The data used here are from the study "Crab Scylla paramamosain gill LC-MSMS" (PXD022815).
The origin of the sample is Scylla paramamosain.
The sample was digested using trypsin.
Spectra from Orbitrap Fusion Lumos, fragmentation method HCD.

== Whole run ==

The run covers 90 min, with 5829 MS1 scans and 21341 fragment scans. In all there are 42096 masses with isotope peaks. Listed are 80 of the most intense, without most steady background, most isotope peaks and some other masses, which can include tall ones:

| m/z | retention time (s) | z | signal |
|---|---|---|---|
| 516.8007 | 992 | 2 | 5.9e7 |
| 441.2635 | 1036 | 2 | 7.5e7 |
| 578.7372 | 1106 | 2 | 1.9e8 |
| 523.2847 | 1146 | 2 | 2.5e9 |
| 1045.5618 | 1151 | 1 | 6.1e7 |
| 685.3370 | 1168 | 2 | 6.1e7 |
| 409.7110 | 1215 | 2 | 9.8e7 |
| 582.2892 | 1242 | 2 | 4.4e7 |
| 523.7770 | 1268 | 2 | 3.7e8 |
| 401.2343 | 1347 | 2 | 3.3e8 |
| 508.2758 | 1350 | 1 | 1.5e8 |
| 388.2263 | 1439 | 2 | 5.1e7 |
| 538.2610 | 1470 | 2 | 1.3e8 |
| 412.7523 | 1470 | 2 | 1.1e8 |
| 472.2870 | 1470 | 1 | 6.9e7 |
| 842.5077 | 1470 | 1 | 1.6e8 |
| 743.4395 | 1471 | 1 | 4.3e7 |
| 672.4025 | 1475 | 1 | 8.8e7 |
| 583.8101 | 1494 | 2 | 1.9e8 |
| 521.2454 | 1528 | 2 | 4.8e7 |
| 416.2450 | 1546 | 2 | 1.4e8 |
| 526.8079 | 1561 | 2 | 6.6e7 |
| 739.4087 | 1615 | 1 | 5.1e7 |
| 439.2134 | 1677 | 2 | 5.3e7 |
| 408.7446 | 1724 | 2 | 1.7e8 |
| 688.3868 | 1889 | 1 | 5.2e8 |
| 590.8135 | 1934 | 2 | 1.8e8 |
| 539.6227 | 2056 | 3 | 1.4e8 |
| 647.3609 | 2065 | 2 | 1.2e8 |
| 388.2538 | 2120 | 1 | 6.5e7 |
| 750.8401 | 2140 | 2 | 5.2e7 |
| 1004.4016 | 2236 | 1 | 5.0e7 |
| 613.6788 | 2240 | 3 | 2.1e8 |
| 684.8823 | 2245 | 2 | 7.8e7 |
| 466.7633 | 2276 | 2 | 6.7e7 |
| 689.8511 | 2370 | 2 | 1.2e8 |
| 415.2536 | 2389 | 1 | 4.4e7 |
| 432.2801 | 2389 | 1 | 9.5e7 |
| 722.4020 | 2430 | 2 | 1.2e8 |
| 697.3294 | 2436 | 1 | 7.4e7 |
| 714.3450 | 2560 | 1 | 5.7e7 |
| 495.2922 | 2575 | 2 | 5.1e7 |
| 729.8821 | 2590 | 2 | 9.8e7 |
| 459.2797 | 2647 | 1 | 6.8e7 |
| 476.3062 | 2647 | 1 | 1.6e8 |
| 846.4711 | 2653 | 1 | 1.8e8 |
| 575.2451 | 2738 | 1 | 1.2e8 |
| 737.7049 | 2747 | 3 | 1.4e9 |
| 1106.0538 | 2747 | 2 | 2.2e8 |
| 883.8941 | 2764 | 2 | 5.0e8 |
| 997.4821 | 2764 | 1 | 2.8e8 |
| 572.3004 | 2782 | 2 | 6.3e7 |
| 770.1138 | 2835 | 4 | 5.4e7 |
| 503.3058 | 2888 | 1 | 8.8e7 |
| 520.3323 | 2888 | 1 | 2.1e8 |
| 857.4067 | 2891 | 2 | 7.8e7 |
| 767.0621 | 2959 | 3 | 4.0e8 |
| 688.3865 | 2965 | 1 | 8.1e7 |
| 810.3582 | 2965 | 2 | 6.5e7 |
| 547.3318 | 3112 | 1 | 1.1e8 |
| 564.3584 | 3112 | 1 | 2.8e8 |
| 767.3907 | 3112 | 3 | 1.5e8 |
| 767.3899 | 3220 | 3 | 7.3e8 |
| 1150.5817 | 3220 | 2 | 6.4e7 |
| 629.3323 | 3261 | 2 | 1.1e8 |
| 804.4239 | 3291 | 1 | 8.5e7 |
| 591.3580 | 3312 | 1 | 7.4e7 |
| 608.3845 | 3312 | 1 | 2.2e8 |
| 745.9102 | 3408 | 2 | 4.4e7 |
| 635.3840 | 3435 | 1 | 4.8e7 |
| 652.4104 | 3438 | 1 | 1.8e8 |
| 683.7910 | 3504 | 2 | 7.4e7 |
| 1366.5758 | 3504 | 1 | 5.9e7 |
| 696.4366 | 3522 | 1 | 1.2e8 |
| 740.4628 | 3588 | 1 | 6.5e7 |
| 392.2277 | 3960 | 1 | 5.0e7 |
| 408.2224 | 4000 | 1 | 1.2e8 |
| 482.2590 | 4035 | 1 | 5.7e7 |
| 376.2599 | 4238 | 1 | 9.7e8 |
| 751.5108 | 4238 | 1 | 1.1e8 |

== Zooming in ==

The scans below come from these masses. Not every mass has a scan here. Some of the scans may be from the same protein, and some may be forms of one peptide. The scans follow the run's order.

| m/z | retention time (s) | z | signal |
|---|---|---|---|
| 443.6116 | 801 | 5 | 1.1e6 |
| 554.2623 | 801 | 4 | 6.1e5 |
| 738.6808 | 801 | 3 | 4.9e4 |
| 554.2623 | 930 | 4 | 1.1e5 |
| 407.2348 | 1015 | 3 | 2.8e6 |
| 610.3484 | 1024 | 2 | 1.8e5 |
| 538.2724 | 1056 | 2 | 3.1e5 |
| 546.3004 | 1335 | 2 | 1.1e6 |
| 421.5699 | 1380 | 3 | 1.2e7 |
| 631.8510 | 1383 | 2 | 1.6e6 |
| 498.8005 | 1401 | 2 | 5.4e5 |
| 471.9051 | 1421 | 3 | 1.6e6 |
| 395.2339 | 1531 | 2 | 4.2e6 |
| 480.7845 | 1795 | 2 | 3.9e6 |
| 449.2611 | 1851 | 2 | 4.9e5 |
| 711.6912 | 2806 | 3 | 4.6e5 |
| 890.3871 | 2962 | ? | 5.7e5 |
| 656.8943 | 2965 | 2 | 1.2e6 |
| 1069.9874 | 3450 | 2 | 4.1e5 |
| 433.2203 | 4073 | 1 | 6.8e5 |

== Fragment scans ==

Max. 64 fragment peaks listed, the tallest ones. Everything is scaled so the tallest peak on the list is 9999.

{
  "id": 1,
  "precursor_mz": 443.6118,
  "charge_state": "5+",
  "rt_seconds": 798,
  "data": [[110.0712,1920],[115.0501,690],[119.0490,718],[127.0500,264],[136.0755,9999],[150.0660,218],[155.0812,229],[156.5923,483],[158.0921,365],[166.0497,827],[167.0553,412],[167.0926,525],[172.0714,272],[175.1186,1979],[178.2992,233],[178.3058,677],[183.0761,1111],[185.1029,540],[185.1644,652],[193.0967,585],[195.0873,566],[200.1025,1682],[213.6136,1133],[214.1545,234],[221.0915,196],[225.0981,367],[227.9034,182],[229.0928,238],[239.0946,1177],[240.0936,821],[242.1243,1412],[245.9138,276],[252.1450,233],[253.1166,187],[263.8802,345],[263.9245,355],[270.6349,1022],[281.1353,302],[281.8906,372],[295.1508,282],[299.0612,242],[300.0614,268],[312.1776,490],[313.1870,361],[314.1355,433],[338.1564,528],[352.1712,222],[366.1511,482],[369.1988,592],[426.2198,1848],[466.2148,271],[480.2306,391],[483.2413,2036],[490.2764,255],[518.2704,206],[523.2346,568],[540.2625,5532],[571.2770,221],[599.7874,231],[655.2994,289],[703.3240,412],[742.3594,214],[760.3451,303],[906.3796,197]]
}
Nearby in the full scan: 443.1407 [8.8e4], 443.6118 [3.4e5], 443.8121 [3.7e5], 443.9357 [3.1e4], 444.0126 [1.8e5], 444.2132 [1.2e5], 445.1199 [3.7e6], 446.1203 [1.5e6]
Sequence: AQLVGHHSHTTGGGGGGYGGGGHR 99%
Source protein: Uncharacterized protein (O3P69_000147, A0AAW0UXX3)
Fragment matches: 175.1186 = y(1)+, 312.1776 = y(2)+, 156.5923 = y(2)++, 369.1988 = y(3)+, 185.1029 = y(3)++, 426.2198 = y(4)+, 213.6136 = y(4)++, 483.2413 = y(5)+, 242.1243 = y(5)++, 540.2625 = y(6)+, 270.6349 = y(6)++, 703.3240 = y(7)+, 760.3451 = y(8)+, 523.2346 = y(13)++, 200.1025 = b(2)+, 313.1870 = b(3)+, 158.0921 = y(1)-NH3+, 295.1508 = y(2)-NH3+, 183.0761 = b(2)-NH3+, 115.0501 = GG internal, 167.0926 = GH-CO internal, 172.0714 = GGG internal, 193.0967 = GY-CO internal, 195.0873 = GH internal, 221.0915 = GY internal, 225.0981 = HS internal, 229.0928 = GGGG internal, 110.0712 = imm. H, 136.0755 = imm. Y

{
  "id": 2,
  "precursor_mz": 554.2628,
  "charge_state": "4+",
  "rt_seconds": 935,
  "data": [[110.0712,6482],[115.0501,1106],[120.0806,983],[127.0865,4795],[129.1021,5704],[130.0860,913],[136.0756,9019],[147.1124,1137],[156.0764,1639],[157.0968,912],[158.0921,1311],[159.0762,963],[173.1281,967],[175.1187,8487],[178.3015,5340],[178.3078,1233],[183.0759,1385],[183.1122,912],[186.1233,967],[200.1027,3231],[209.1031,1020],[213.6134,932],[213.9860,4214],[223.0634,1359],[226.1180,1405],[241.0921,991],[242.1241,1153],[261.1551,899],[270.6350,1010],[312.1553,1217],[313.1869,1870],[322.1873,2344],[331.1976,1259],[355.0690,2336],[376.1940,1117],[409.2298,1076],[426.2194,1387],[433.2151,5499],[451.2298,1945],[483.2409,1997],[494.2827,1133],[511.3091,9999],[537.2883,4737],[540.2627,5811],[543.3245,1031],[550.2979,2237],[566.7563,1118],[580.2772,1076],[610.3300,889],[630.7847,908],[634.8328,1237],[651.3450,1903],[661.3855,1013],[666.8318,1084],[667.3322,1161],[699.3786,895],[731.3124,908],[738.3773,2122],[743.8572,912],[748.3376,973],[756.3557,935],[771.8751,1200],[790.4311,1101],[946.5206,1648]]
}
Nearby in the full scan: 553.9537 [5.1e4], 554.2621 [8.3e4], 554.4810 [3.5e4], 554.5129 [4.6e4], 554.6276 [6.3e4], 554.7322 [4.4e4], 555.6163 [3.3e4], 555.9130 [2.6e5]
The same neutral mass as scan 1, at another charge, but 2 min later. The peaks in common include scan 1's b(3)+, y(1)+, y(4)+, y(4)++, y(5)+, y(5)++, y(6)+ and y(6)++.
Sequence: AQLVGHHSHTTGGGGGGYGGGGHR 90%
Source protein: Uncharacterized protein (O3P69_000147, A0AAW0UXX3)
Fragment matches: 175.1187 = y(1)+, 426.2194 = y(4)+, 213.6134 = y(4)++, 483.2409 = y(5)+, 242.1241 = y(5)++, 540.2627 = y(6)+, 270.6350 = y(6)++, 200.1027 = b(2)+, 313.1869 = b(3)+, 756.3557 = b(17)++, 158.0921 = y(1)-NH3+, 183.0759 = b(2)-NH3+, 110.0712 = imm. H, 136.0756 = imm. Y

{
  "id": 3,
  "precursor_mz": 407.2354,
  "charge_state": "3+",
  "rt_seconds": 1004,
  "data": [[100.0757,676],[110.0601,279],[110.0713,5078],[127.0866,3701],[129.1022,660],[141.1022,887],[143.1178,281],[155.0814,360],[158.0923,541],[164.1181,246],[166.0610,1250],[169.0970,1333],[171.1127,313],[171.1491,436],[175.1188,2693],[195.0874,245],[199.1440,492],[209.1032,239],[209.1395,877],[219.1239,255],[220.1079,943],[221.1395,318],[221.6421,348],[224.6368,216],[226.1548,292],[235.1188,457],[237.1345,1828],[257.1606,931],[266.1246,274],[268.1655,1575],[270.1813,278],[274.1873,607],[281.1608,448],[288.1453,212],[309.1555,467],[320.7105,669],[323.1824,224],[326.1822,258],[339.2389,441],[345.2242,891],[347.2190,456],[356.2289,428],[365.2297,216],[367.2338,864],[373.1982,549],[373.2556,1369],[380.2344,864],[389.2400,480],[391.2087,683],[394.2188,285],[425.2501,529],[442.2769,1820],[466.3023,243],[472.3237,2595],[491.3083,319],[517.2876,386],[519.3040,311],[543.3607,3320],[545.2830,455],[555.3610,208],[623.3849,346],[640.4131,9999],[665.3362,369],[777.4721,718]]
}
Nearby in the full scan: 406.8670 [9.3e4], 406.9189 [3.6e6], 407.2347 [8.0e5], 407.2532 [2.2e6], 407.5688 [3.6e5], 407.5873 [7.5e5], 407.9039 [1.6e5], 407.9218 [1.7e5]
Sequence: KGHAVGDIPGIR 99%
Source protein: Small ribosomal subunit protein uS12 (O3P69_017525, D2DT26)
Fragment matches: 175.1188 = y(1)+, 345.2242 = y(3)+, 442.2769 = y(4)+, 221.6421 = y(4)++, 555.3610 = y(5)+, 323.1824 = b(3)+, 394.2188 = b(4)+, 665.3362 = b(7)+, 158.0923 = y(1)-NH3+, 425.2501 = y(4)-NH3+, 169.0970 = b(2)-NH3+, 266.1246 = GHA internal, 268.1655 = IPG internal, 110.0713 = imm. H

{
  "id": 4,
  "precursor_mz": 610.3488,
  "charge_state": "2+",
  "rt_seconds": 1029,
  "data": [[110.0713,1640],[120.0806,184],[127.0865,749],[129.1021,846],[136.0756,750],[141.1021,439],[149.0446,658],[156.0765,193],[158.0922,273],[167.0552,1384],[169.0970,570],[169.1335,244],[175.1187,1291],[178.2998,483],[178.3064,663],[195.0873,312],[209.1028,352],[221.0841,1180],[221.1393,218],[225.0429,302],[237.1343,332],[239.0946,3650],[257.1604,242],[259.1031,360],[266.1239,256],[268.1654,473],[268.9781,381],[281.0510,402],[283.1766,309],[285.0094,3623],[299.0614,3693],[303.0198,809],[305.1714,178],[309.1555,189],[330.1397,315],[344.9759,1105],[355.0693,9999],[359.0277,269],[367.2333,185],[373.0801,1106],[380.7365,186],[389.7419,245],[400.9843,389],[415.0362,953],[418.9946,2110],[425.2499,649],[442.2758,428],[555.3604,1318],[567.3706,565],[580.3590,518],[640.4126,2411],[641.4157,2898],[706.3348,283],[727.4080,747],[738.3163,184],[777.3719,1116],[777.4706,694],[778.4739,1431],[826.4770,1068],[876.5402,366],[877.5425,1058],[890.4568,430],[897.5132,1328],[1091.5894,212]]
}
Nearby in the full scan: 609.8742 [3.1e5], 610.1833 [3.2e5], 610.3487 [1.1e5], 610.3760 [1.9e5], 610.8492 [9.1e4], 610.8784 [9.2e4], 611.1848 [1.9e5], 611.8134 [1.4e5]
Same neutral mass as scan 3, in a different charge state and at about the same time. Shared peaks include that scan's y(1)+, y(4)+ and y(5)+.
Sequence: KGHAVGDIPGIR 99%
Source protein: Small ribosomal subunit protein uS12 (O3P69_017525, D2DT26)
Fragment matches: 175.1187 = y(1)+, 442.2758 = y(4)+, 555.3604 = y(5)+, 727.4080 = y(7)+, 826.4770 = y(8)+, 897.5132 = y(9)+, 1091.5894 = y(11)+, 158.0922 = y(1)-NH3+, 425.2499 = y(4)-NH3+, 169.0970 = b(2)-NH3+, 305.1714 = b(3)-H2O+, 110.0713 = imm. H

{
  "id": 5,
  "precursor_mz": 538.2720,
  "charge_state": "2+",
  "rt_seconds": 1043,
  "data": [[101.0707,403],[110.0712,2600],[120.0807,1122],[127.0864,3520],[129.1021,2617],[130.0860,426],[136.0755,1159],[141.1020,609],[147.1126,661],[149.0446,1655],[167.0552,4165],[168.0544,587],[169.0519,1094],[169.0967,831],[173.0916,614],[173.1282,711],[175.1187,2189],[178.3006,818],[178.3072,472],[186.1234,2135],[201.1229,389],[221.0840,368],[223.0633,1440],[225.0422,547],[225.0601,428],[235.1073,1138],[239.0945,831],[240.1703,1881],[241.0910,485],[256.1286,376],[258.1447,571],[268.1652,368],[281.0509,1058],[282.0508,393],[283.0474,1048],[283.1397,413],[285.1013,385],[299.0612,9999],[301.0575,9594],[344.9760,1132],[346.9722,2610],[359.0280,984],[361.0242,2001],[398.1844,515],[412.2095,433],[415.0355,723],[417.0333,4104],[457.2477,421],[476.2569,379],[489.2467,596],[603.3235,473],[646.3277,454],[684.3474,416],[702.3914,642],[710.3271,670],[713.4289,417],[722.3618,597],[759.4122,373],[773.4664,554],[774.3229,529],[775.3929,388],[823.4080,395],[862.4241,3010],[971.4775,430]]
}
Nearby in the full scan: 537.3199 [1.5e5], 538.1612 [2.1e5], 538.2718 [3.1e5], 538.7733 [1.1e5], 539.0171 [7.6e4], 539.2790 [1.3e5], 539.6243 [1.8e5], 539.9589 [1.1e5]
Sequence: not identified

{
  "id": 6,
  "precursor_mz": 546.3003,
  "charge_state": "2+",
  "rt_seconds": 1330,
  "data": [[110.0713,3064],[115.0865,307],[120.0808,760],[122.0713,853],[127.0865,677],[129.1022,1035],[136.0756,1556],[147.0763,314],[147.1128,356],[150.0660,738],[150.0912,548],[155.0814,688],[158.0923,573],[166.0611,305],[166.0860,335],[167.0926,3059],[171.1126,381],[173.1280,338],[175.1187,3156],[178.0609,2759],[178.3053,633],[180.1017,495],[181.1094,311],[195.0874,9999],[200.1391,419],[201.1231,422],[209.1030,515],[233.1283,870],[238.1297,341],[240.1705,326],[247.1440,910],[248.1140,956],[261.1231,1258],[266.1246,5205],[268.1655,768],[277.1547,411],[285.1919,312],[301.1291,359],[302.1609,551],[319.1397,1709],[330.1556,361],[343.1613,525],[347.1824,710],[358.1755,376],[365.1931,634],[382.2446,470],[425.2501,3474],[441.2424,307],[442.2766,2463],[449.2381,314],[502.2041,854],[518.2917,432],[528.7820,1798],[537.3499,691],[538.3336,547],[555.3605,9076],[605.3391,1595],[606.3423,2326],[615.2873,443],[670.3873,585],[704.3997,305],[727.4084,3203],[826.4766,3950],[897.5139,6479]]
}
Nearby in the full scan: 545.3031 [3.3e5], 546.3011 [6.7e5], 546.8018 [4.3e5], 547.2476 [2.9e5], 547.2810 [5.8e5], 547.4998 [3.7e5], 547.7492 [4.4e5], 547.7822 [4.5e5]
Compared with scan 4, the neutral mass is about 128.10 Da lighter. Shared peaks include that scan's y(1)+, y(4)+, y(5)+, y(7)+, y(8)+ and y(9)+.
Sequence: GHAVGDIPGIR 99%
Source protein: Small ribosomal subunit protein uS12 (O3P69_017525, D2DT26)
Fragment matches: 175.1187 = y(1)+, 442.2766 = y(4)+, 555.3605 = y(5)+, 670.3873 = y(6)+, 727.4084 = y(7)+, 826.4766 = y(8)+, 897.5139 = y(9)+, 195.0874 = b(2)+, 266.1246 = b(3)+, 365.1931 = b(4)+, 158.0923 = y(1)-NH3+, 425.2501 = y(4)-NH3+, 538.3336 = y(5)-NH3+, 248.1140 = b(3)-H2O+, 347.1824 = b(4)-H2O+, 167.0926 = a(2)+, 238.1297 = a(3)+, 127.0865 = PG-CO internal, 155.0814 = PG internal, 171.1126 = AV internal, 181.1094 = HA-CO internal, 209.1030 = HA internal, 268.1655 = IPG internal, 343.1613 = AVGD internal, 110.0713 = imm. H

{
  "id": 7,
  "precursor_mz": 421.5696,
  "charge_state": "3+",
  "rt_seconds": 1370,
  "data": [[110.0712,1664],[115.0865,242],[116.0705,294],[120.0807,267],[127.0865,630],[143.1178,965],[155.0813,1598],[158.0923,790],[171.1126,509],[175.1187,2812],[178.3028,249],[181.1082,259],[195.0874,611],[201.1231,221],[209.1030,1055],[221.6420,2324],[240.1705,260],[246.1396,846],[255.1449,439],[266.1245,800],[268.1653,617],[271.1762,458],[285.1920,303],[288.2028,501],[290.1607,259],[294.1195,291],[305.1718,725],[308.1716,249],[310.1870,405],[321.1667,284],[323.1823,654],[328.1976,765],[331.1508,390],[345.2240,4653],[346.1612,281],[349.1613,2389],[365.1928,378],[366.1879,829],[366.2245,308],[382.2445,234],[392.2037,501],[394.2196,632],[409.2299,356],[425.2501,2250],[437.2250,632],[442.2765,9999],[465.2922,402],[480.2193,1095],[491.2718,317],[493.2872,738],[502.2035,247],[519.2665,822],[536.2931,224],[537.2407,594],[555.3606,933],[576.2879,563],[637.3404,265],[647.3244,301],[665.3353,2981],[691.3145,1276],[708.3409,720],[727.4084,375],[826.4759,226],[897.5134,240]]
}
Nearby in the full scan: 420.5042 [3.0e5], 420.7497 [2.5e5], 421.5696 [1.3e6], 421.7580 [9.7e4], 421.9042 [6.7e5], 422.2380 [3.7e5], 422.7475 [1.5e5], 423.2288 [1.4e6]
Against scan 3, this peptide measures about 43.00 Da heavier. The peaks in common include scan 3's y(1)+, y(3)+, y(4)+, y(4)++ and y(5)+. Moved by the same mass: scan 3's b(3)+ to 366.1879, b(4)+ to 437.2250, b(7)+ to 708.3409.
Sequence: (carb)-KGHAVGDIPGIR 80% or K(carb)GHAVGDIPGIR 10%
Source protein: Small ribosomal subunit protein uS12 (O3P69_017525, D2DT26)
Fragment matches, taking the likeliest candidate: 175.1187 = y(1)+, 288.2028 = y(2)+, 345.2240 = y(3)+, 442.2765 = y(4)+, 221.6420 = y(4)++, 555.3606 = y(5)+, 727.4084 = y(7)+, 826.4759 = y(8)+, 897.5134 = y(9)+, 366.1879 = b(3)+, 437.2250 = b(4)+, 536.2931 = b(5)+, 708.3409 = b(7)+, 158.0923 = y(1)-NH3+, 271.1762 = y(2)-NH3+, 328.1976 = y(3)-NH3+, 425.2501 = y(4)-NH3+, 349.1613 = b(3)-NH3+, 519.2665 = b(5)-NH3+, 576.2879 = b(6)-NH3+, 691.3145 = b(7)-NH3+, 346.1612 = b(7)-NH3++, 409.2299 = a(4)+, 127.0865 = PG-CO internal, 143.1178 = AV-CO internal, 155.0813 = PG internal, 171.1126 = AV internal, 181.1082 = HA-CO internal, 195.0874 = GH internal, 209.1030 = HA internal, 266.1245 = GHA internal, 268.1653 = IPG internal, 308.1716 = HAV internal, 365.1928 = GHAV internal, 110.0712 = imm. H

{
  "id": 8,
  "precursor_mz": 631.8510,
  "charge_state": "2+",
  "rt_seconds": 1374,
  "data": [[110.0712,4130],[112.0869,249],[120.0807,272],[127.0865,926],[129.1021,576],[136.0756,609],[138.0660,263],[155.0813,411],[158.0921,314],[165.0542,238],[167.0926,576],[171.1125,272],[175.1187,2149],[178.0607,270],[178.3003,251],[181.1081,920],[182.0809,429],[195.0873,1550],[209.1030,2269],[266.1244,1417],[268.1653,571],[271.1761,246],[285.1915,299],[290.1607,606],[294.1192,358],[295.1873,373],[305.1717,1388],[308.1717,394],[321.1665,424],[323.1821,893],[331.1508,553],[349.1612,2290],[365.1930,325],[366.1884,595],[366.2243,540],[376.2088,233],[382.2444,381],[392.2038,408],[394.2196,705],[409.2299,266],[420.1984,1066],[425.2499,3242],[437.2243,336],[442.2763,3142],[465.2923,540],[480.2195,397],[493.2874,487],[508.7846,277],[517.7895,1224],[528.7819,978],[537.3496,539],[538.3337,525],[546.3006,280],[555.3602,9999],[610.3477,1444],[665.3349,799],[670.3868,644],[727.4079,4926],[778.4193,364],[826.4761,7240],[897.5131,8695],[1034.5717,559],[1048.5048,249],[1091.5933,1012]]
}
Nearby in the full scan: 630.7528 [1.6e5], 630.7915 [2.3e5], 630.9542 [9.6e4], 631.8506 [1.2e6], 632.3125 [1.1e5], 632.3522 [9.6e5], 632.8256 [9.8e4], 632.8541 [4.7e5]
Against scan 3, this peptide measures about 43.00 Da heavier. Recurring here: scan 3's y(1)+, y(4)+ and y(5)+. Moved by the same mass: scan 3's b(3)+ to 366.1884, b(4)+ to 437.2243.
Sequence: K(carb)GHAVGDIPGIR 55% or (carb)-KGHAVGDIPGIR 35%
Source protein: Small ribosomal subunit protein uS12 (O3P69_017525, D2DT26)
Fragment matches, taking the likeliest candidate: 175.1187 = y(1)+, 442.2763 = y(4)+, 555.3602 = y(5)+, 670.3868 = y(6)+, 727.4079 = y(7)+, 826.4761 = y(8)+, 897.5131 = y(9)+, 1034.5717 = y(10)+, 517.7895 = y(10)++, 1091.5933 = y(11)+, 546.3006 = y(11)++, 366.1884 = b(3)+, 437.2243 = b(4)+, 158.0921 = y(1)-NH3+, 271.1761 = y(2)-NH3+, 425.2499 = y(4)-NH3+, 538.3337 = y(5)-NH3+, 508.7846 = y(10)-H2O++, 349.1612 = b(3)-NH3+, 420.1984 = b(4)-NH3+, 409.2299 = a(4)+, 127.0865 = PG-CO internal, 155.0813 = PG internal, 167.0926 = GH-CO internal, 171.1125 = AV internal, 181.1081 = HA-CO internal, 195.0873 = GH internal, 209.1030 = HA internal, 266.1244 = GHA internal, 268.1653 = IPG internal, 308.1717 = HAV internal, 365.1930 = GHAV internal, 110.0712 = imm. H, 112.0869 = imm. R-NH3

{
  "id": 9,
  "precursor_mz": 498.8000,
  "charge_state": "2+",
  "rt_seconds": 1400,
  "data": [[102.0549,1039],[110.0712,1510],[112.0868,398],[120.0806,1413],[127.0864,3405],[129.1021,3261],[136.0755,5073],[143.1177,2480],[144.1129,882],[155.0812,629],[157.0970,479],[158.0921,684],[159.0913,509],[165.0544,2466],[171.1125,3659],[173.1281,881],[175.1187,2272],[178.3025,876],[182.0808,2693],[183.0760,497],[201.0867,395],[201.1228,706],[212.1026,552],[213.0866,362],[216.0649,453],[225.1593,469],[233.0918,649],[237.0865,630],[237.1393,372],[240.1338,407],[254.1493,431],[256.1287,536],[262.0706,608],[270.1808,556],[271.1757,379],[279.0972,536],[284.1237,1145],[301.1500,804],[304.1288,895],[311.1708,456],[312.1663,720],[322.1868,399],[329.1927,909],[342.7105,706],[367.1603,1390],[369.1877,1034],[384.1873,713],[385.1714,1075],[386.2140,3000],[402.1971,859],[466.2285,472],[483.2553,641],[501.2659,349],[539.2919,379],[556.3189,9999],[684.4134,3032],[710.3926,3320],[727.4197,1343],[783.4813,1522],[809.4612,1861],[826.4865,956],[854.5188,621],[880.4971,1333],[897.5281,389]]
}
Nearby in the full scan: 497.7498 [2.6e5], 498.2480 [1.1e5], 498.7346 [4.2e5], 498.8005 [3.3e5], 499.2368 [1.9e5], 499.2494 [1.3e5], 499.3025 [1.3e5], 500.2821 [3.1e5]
Sequence: VAVK(carb)GLGPGR 90%
Source protein: Mitochondrial ribosomal protein S11 (O3P69_013207, A0AAW0U0C4)
Fragment matches: 175.1187 = y(1)+, 329.1927 = y(3)+, 386.2140 = y(4)+, 556.3189 = y(6)+, 727.4197 = y(7)+, 826.4865 = y(8)+, 897.5281 = y(9)+, 171.1125 = b(2)+, 270.1808 = b(3)+, 158.0921 = y(1)-NH3+, 312.1663 = y(3)-NH3+, 369.1877 = y(4)-NH3+, 539.2919 = y(6)-NH3+, 710.3926 = y(7)-NH3+, 809.4612 = y(8)-NH3+, 880.4971 = y(9)-NH3+, 143.1177 = a(2)+, 127.0864 = GP-CO internal, 155.0812 = GP internal, 212.1026 = GPG internal, 271.1757 = VK(carb) internal, 112.0868 = imm. R-NH3

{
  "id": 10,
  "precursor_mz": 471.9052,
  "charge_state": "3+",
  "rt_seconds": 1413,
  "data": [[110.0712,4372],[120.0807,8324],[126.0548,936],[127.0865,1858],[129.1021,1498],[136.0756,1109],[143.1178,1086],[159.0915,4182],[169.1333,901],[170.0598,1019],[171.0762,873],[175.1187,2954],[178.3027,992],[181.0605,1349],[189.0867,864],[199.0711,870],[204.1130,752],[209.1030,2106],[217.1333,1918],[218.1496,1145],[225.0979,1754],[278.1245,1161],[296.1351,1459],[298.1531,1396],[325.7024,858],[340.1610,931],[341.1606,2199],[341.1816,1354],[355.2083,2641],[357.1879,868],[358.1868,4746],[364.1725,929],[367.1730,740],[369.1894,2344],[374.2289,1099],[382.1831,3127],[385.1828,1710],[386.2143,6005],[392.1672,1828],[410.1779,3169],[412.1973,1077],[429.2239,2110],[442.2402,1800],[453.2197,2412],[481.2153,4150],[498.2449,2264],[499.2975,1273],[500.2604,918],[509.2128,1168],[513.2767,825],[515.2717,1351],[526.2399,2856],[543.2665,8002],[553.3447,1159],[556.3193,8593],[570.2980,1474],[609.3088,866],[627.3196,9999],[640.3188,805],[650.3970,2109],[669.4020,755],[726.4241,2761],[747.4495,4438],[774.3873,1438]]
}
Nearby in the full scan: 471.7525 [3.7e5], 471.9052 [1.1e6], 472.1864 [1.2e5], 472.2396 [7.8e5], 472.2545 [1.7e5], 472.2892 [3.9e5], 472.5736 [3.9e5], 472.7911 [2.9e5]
Sequence: (carb)-WKANPFGGASHAK 55% or WK(carb)ANPFGGASHAK 30% or other 15%
Source protein: Small ribosomal subunit protein uS12 (O3P69_017525, D2DT26)
Fragment matches, taking the likeliest candidate: 218.1496 = y(2)+, 355.2083 = y(3)+, 442.2402 = y(4)+, 513.2767 = y(5)+, 570.2980 = y(6)+, 627.3196 = y(7)+, 774.3873 = y(8)+, 358.1868 = b(2)+, 429.2239 = b(3)+, 543.2665 = b(4)+, 640.3188 = b(5)+, 129.1021 = y(1)-H2O+, 609.3088 = y(7)-H2O+, 341.1606 = b(2)-NH3+, 412.1973 = b(3)-NH3+, 526.2399 = b(4)-NH3+, 515.2717 = a(4)+, 209.1030 = HA internal, 225.0979 = SH internal, 278.1245 = ASH-H2O internal, 296.1351 = ASH internal, 367.1730 = ASHA internal, 110.0712 = imm. H, 120.0807 = imm. F, 159.0915 = imm. W

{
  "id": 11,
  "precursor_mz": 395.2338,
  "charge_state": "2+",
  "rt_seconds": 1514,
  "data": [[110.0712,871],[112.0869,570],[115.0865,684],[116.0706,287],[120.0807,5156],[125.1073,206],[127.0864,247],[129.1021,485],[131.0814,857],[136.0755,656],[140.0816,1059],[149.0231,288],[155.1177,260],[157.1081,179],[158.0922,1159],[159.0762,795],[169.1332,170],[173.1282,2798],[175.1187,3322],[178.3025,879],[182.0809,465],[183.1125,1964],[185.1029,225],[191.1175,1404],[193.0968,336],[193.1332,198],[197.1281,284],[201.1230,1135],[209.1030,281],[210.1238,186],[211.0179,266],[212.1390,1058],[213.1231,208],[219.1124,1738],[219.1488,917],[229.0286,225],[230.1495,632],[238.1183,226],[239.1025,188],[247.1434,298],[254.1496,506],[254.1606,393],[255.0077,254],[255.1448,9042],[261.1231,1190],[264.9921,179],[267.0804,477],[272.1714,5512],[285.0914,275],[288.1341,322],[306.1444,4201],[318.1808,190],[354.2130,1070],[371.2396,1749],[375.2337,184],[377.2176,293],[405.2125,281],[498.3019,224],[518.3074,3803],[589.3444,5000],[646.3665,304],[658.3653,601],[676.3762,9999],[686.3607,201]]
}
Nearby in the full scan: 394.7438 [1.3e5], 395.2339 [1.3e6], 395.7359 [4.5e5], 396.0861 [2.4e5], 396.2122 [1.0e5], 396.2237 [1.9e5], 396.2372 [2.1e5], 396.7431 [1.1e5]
Sequence: ISAFVPR 98%
Source protein: Small ribosomal subunit protein uS12 (O3P69_017525, D2DT26)
Fragment matches: 175.1187 = y(1)+, 272.1714 = y(2)+, 371.2396 = y(3)+, 589.3444 = y(5)+, 676.3762 = y(6)+, 201.1230 = b(2)+, 157.1081 = y(1)-H2O+, 158.0922 = y(1)-NH3+, 254.1606 = y(2)-H2O+, 255.1448 = y(2)-NH3+, 354.2130 = y(3)-NH3+, 658.3653 = y(6)-H2O+, 183.1125 = b(2)-H2O+, 254.1496 = b(3)-H2O+, 173.1282 = a(2)+, 131.0814 = SA-CO internal, 159.0762 = SA internal, 169.1332 = VP-CO internal, 191.1175 = AF-CO internal, 197.1281 = VP internal, 219.1124 = AF internal, 219.1488 = FV-CO internal, 247.1434 = FV internal, 288.1341 = SAF-H2O internal, 306.1444 = SAF internal, 318.1808 = AFV internal, 405.2125 = SAFV internal, 112.0869 = imm. R-NH3, 120.0807 = imm. F

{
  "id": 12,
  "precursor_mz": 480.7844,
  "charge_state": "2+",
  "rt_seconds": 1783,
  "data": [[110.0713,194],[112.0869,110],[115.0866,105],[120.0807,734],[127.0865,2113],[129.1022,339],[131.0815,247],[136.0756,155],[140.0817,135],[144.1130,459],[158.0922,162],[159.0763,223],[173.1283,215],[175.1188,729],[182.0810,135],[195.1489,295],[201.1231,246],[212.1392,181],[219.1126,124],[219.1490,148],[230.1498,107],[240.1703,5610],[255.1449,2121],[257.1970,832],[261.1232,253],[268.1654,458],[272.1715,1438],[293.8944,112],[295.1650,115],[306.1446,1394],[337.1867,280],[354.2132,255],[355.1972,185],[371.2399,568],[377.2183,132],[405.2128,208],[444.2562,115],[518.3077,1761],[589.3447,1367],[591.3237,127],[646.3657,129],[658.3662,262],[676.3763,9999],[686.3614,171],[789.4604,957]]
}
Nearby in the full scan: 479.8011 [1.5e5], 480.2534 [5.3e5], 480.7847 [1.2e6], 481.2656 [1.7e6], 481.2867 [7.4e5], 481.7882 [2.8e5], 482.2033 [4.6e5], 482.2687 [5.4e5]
Compared with scan 11, the neutral mass is about 171.10 Da heavier. The peaks in common include that scan's y(1)+, y(2)+, y(3)+, y(5)+ and y(6)+.
Sequence: K(carb)ISAFVPR 75% or (carb)-KISAFVPR 10%
Source protein: Small ribosomal subunit protein uS12 (O3P69_017525, D2DT26)
Fragment matches, taking the likeliest candidate: 175.1188 = y(1)+, 272.1715 = y(2)+, 371.2399 = y(3)+, 518.3077 = y(4)+, 589.3447 = y(5)+, 676.3763 = y(6)+, 789.4604 = y(7)+, 158.0922 = y(1)-NH3+, 255.1449 = y(2)-NH3+, 658.3662 = y(6)-H2O+, 268.1654 = b(2)-NH3+, 354.2132 = b(3)-H2O+, 355.1972 = b(3)-NH3+, 144.1130 = a(1)+, 257.1970 = a(2)+, 131.0815 = SA-CO internal, 159.0763 = SA internal, 173.1283 = IS-CO internal, 201.1231 = IS internal, 219.1126 = AF internal, 306.1446 = SAF internal, 405.2128 = SAFV internal, 112.0869 = imm. R-NH3, 120.0807 = imm. F

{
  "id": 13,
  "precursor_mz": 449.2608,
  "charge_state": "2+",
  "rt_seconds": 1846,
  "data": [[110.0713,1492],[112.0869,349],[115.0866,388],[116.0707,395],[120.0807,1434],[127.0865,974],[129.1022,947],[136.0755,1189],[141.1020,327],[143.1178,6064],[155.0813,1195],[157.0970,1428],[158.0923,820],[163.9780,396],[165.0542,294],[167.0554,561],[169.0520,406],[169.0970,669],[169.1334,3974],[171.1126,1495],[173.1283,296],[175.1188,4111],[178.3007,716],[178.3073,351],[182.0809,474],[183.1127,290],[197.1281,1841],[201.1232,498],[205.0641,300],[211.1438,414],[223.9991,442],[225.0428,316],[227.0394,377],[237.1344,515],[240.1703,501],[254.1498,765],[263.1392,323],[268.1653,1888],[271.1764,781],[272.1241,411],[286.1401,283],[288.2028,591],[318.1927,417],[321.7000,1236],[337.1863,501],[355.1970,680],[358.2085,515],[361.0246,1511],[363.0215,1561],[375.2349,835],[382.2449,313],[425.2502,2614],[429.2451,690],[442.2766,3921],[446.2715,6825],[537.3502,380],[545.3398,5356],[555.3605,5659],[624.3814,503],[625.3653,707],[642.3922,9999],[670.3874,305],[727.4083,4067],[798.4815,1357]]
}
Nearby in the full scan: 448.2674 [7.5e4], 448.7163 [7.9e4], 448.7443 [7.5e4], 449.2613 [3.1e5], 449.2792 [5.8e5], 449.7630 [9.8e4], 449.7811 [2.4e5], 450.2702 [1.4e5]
Relative to scan 6, the neutral mass is about 194.08 Da lighter. Recurring here: scan 6's y(1)+, y(4)+, y(5)+, y(6)+ and y(7)+. Shifted by that mass: scan 6's b(4)+ to 171.1126 (b(2)+ here).
Sequence: AVGDIPGIR 99%
Source protein: Small ribosomal subunit protein uS12 (O3P69_017525, D2DT26)
Fragment matches: 175.1188 = y(1)+, 288.2028 = y(2)+, 442.2766 = y(4)+, 555.3605 = y(5)+, 670.3874 = y(6)+, 727.4083 = y(7)+, 171.1126 = b(2)+, 158.0923 = y(1)-NH3+, 271.1764 = y(2)-NH3+, 425.2502 = y(4)-NH3+, 143.1178 = a(2)+, 268.1653 = IPG internal, 272.1241 = VGD internal, 286.1401 = GDI internal, 112.0869 = imm. R-NH3

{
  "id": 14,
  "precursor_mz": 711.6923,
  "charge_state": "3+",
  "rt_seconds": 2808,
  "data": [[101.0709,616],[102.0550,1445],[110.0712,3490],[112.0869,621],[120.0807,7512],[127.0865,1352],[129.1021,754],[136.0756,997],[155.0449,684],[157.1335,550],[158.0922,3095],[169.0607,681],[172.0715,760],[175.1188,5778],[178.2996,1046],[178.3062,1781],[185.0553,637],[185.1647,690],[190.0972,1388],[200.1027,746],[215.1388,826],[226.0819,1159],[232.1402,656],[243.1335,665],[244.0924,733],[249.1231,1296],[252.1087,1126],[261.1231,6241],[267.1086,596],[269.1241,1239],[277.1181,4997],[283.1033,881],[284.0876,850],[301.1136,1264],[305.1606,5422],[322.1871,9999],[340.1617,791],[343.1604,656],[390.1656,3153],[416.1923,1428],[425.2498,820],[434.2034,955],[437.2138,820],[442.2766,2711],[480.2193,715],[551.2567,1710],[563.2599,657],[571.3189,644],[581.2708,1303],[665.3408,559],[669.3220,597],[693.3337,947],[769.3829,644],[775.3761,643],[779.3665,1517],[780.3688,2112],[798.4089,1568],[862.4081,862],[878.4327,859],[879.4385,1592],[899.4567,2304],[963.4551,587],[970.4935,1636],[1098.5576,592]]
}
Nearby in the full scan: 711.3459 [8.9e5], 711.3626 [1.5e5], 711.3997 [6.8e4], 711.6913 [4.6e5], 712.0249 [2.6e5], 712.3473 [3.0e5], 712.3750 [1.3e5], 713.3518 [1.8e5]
Sequence: K(carb)NALDTTLAQATSGM(ox)EPIGR 35% or (carb)-KNALDTTLAQATSGM(ox)EPIGR 5% or other 60%
Source protein: G protein beta 1 (H9C3G7), if the peptide is right
Fragment matches, taking the likeliest candidate: 175.1188 = y(1)+, 232.1402 = y(2)+, 442.2766 = y(4)+, 571.3189 = y(5)+, 775.3761 = y(7)+, 862.4081 = y(8)+, 963.4551 = y(9)+, 158.0922 = y(1)-NH3+, 425.2498 = y(4)-NH3+, 798.4089 = y(8)-CH4SO+, 899.4567 = y(9)-CH4SO+, 970.4935 = y(10)-CH4SO+, 1098.5576 = y(11)-CH4SO+, 269.1241 = b(2)-NH3+, 340.1617 = b(3)-NH3+, 669.3220 = b(6)-NH3+, 769.3829 = b(7)-H2O+, 101.0709 = imm. Q, 102.0550 = imm. E, 112.0869 = imm. R-NH3

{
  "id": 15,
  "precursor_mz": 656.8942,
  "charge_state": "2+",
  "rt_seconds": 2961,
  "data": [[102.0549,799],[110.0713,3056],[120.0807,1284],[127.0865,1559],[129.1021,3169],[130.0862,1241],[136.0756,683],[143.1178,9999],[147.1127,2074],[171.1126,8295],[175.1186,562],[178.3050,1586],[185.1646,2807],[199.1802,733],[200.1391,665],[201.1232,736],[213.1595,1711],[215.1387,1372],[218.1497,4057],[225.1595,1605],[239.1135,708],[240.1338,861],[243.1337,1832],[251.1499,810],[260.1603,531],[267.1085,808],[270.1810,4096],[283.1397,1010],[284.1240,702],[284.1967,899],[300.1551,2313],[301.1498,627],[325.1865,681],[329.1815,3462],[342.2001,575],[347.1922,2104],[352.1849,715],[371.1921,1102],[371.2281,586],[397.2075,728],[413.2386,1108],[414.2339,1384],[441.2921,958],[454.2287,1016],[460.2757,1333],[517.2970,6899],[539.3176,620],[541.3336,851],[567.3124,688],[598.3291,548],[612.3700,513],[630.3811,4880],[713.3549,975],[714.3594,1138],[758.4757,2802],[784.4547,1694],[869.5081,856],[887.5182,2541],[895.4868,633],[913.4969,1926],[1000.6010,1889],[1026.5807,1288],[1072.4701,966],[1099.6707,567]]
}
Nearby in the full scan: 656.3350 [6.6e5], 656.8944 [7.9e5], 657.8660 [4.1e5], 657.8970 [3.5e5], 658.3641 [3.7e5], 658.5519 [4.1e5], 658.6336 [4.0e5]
Sequence: not identified

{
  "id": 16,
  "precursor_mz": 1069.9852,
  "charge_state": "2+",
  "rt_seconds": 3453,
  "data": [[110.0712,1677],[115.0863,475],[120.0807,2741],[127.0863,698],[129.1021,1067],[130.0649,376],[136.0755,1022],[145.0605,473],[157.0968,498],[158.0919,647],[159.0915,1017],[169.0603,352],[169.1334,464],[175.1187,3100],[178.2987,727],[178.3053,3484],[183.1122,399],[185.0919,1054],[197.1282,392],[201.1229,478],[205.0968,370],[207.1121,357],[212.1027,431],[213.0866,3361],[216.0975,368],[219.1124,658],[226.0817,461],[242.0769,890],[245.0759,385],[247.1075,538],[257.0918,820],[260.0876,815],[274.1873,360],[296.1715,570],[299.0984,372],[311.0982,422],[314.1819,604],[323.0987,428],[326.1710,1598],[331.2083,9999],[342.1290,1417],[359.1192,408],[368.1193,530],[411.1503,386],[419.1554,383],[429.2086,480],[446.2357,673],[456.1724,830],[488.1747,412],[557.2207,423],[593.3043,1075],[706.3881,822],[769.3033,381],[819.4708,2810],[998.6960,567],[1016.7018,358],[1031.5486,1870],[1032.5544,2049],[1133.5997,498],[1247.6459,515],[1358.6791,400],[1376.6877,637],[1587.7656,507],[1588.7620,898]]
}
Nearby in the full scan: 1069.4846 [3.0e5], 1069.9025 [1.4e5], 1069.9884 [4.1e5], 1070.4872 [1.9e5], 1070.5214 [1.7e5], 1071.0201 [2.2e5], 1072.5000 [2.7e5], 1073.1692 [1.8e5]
Sequence: GSDGSFPDENTPDLLFDGVR with an M+1 precursor 70% or GSDGSFPDEN(deam)TPDLLFDGVR 30%
Source protein: Mitochondrial ribosomal protein S11 (O3P69_013207, A0AAW0U0C4)
Fragment matches, taking the likeliest candidate: 175.1187 = y(1)+, 274.1873 = y(2)+, 331.2083 = y(3)+, 446.2357 = y(4)+, 593.3043 = y(5)+, 706.3881 = y(6)+, 819.4708 = y(7)+, 1031.5486 = y(9)+, 1587.7656 = y(14)+, 145.0605 = b(2)+, 260.0876 = b(3)+, 158.0919 = y(1)-NH3+, 314.1819 = y(3)-NH3+, 429.2086 = y(4)-NH3+, 242.0769 = b(3)-H2O+, 299.0984 = b(4)-H2O+, 129.1021 = GV-CO internal, 157.0968 = GV internal, 185.0919 = PD-CO internal, 213.0866 = PD internal, 216.0975 = NT internal, 245.0759 = DE internal, 326.1710 = PDL internal, 342.1290 = PDE internal, 359.1192 = DEN internal, 456.1724 = PDEN internal, 557.2207 = PDENT internal, 120.0807 = imm. F, 1032.5544 = y(9)+ isotope, 1588.7620 = y(14)+ isotope

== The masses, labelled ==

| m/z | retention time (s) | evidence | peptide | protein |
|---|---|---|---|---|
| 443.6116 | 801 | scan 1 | AQLVGHHSHTTGGGGGGYGGGGHR | Uncharacterized protein (A0AAW0UXX3) |
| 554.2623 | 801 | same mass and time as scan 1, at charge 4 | AQLVGHHSHTTGGGGGGYGGGGHR | Uncharacterized protein (A0AAW0UXX3) |
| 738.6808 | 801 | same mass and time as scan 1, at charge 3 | AQLVGHHSHTTGGGGGGYGGGGHR | Uncharacterized protein (A0AAW0UXX3) |
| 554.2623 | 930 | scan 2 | AQLVGHHSHTTGGGGGGYGGGGHR | Uncharacterized protein (A0AAW0UXX3) |
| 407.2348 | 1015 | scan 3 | KGHAVGDIPGIR | Small ribosomal subunit protein uS12 (D2DT26) |
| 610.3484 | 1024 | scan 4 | KGHAVGDIPGIR | Small ribosomal subunit protein uS12 (D2DT26) |
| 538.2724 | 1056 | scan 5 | no label | - |
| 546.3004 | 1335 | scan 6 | GHAVGDIPGIR | Small ribosomal subunit protein uS12 (D2DT26) |
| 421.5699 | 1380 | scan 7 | (carb)-KGHAVGDIPGIR (site uncertain) | Small ribosomal subunit protein uS12 (D2DT26) |
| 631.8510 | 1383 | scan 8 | K(carb)GHAVGDIPGIR (site uncertain) | Small ribosomal subunit protein uS12 (D2DT26) |
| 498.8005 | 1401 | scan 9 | VAVK(carb)GLGPGR | Mitochondrial ribosomal protein S11 (A0AAW0U0C4) |
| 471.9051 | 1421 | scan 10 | (carb)-WKANPFGGASHAK (site uncertain) | Small ribosomal subunit protein uS12 (D2DT26) |
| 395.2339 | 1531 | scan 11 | ISAFVPR | Small ribosomal subunit protein uS12 (D2DT26) |
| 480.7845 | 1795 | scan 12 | K(carb)ISAFVPR (site uncertain) | Small ribosomal subunit protein uS12 (D2DT26) |
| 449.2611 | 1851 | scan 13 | AVGDIPGIR | Small ribosomal subunit protein uS12 (D2DT26) |
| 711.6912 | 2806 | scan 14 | K(carb)NALDTTLAQATSGM(ox)EPIGR (only a guess) | G protein beta 1 (H9C3G7), if the peptide is right |
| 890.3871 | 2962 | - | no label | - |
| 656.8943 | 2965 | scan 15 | no label | - |
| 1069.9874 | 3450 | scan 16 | GSDGSFPDENTPDLLFDGVR with an M+1 precursor (uncertain) | Mitochondrial ribosomal protein S11 (A0AAW0U0C4) |
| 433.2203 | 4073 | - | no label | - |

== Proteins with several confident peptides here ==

- Scans 3, 4, 6, 7, 8, 10, 11, 12 and 13: 6 peptides of Small ribosomal subunit protein uS12 (O3P69_017525, D2DT26). These scans cover residues 36-48, 80-87 and 108-119 of its 143 residues.
- Scans 9 and 16: 2 peptides of Mitochondrial ribosomal protein S11 (O3P69_013207, A0AAW0U0C4). These scans cover residues 90-109 and 179-188 of its 225 residues.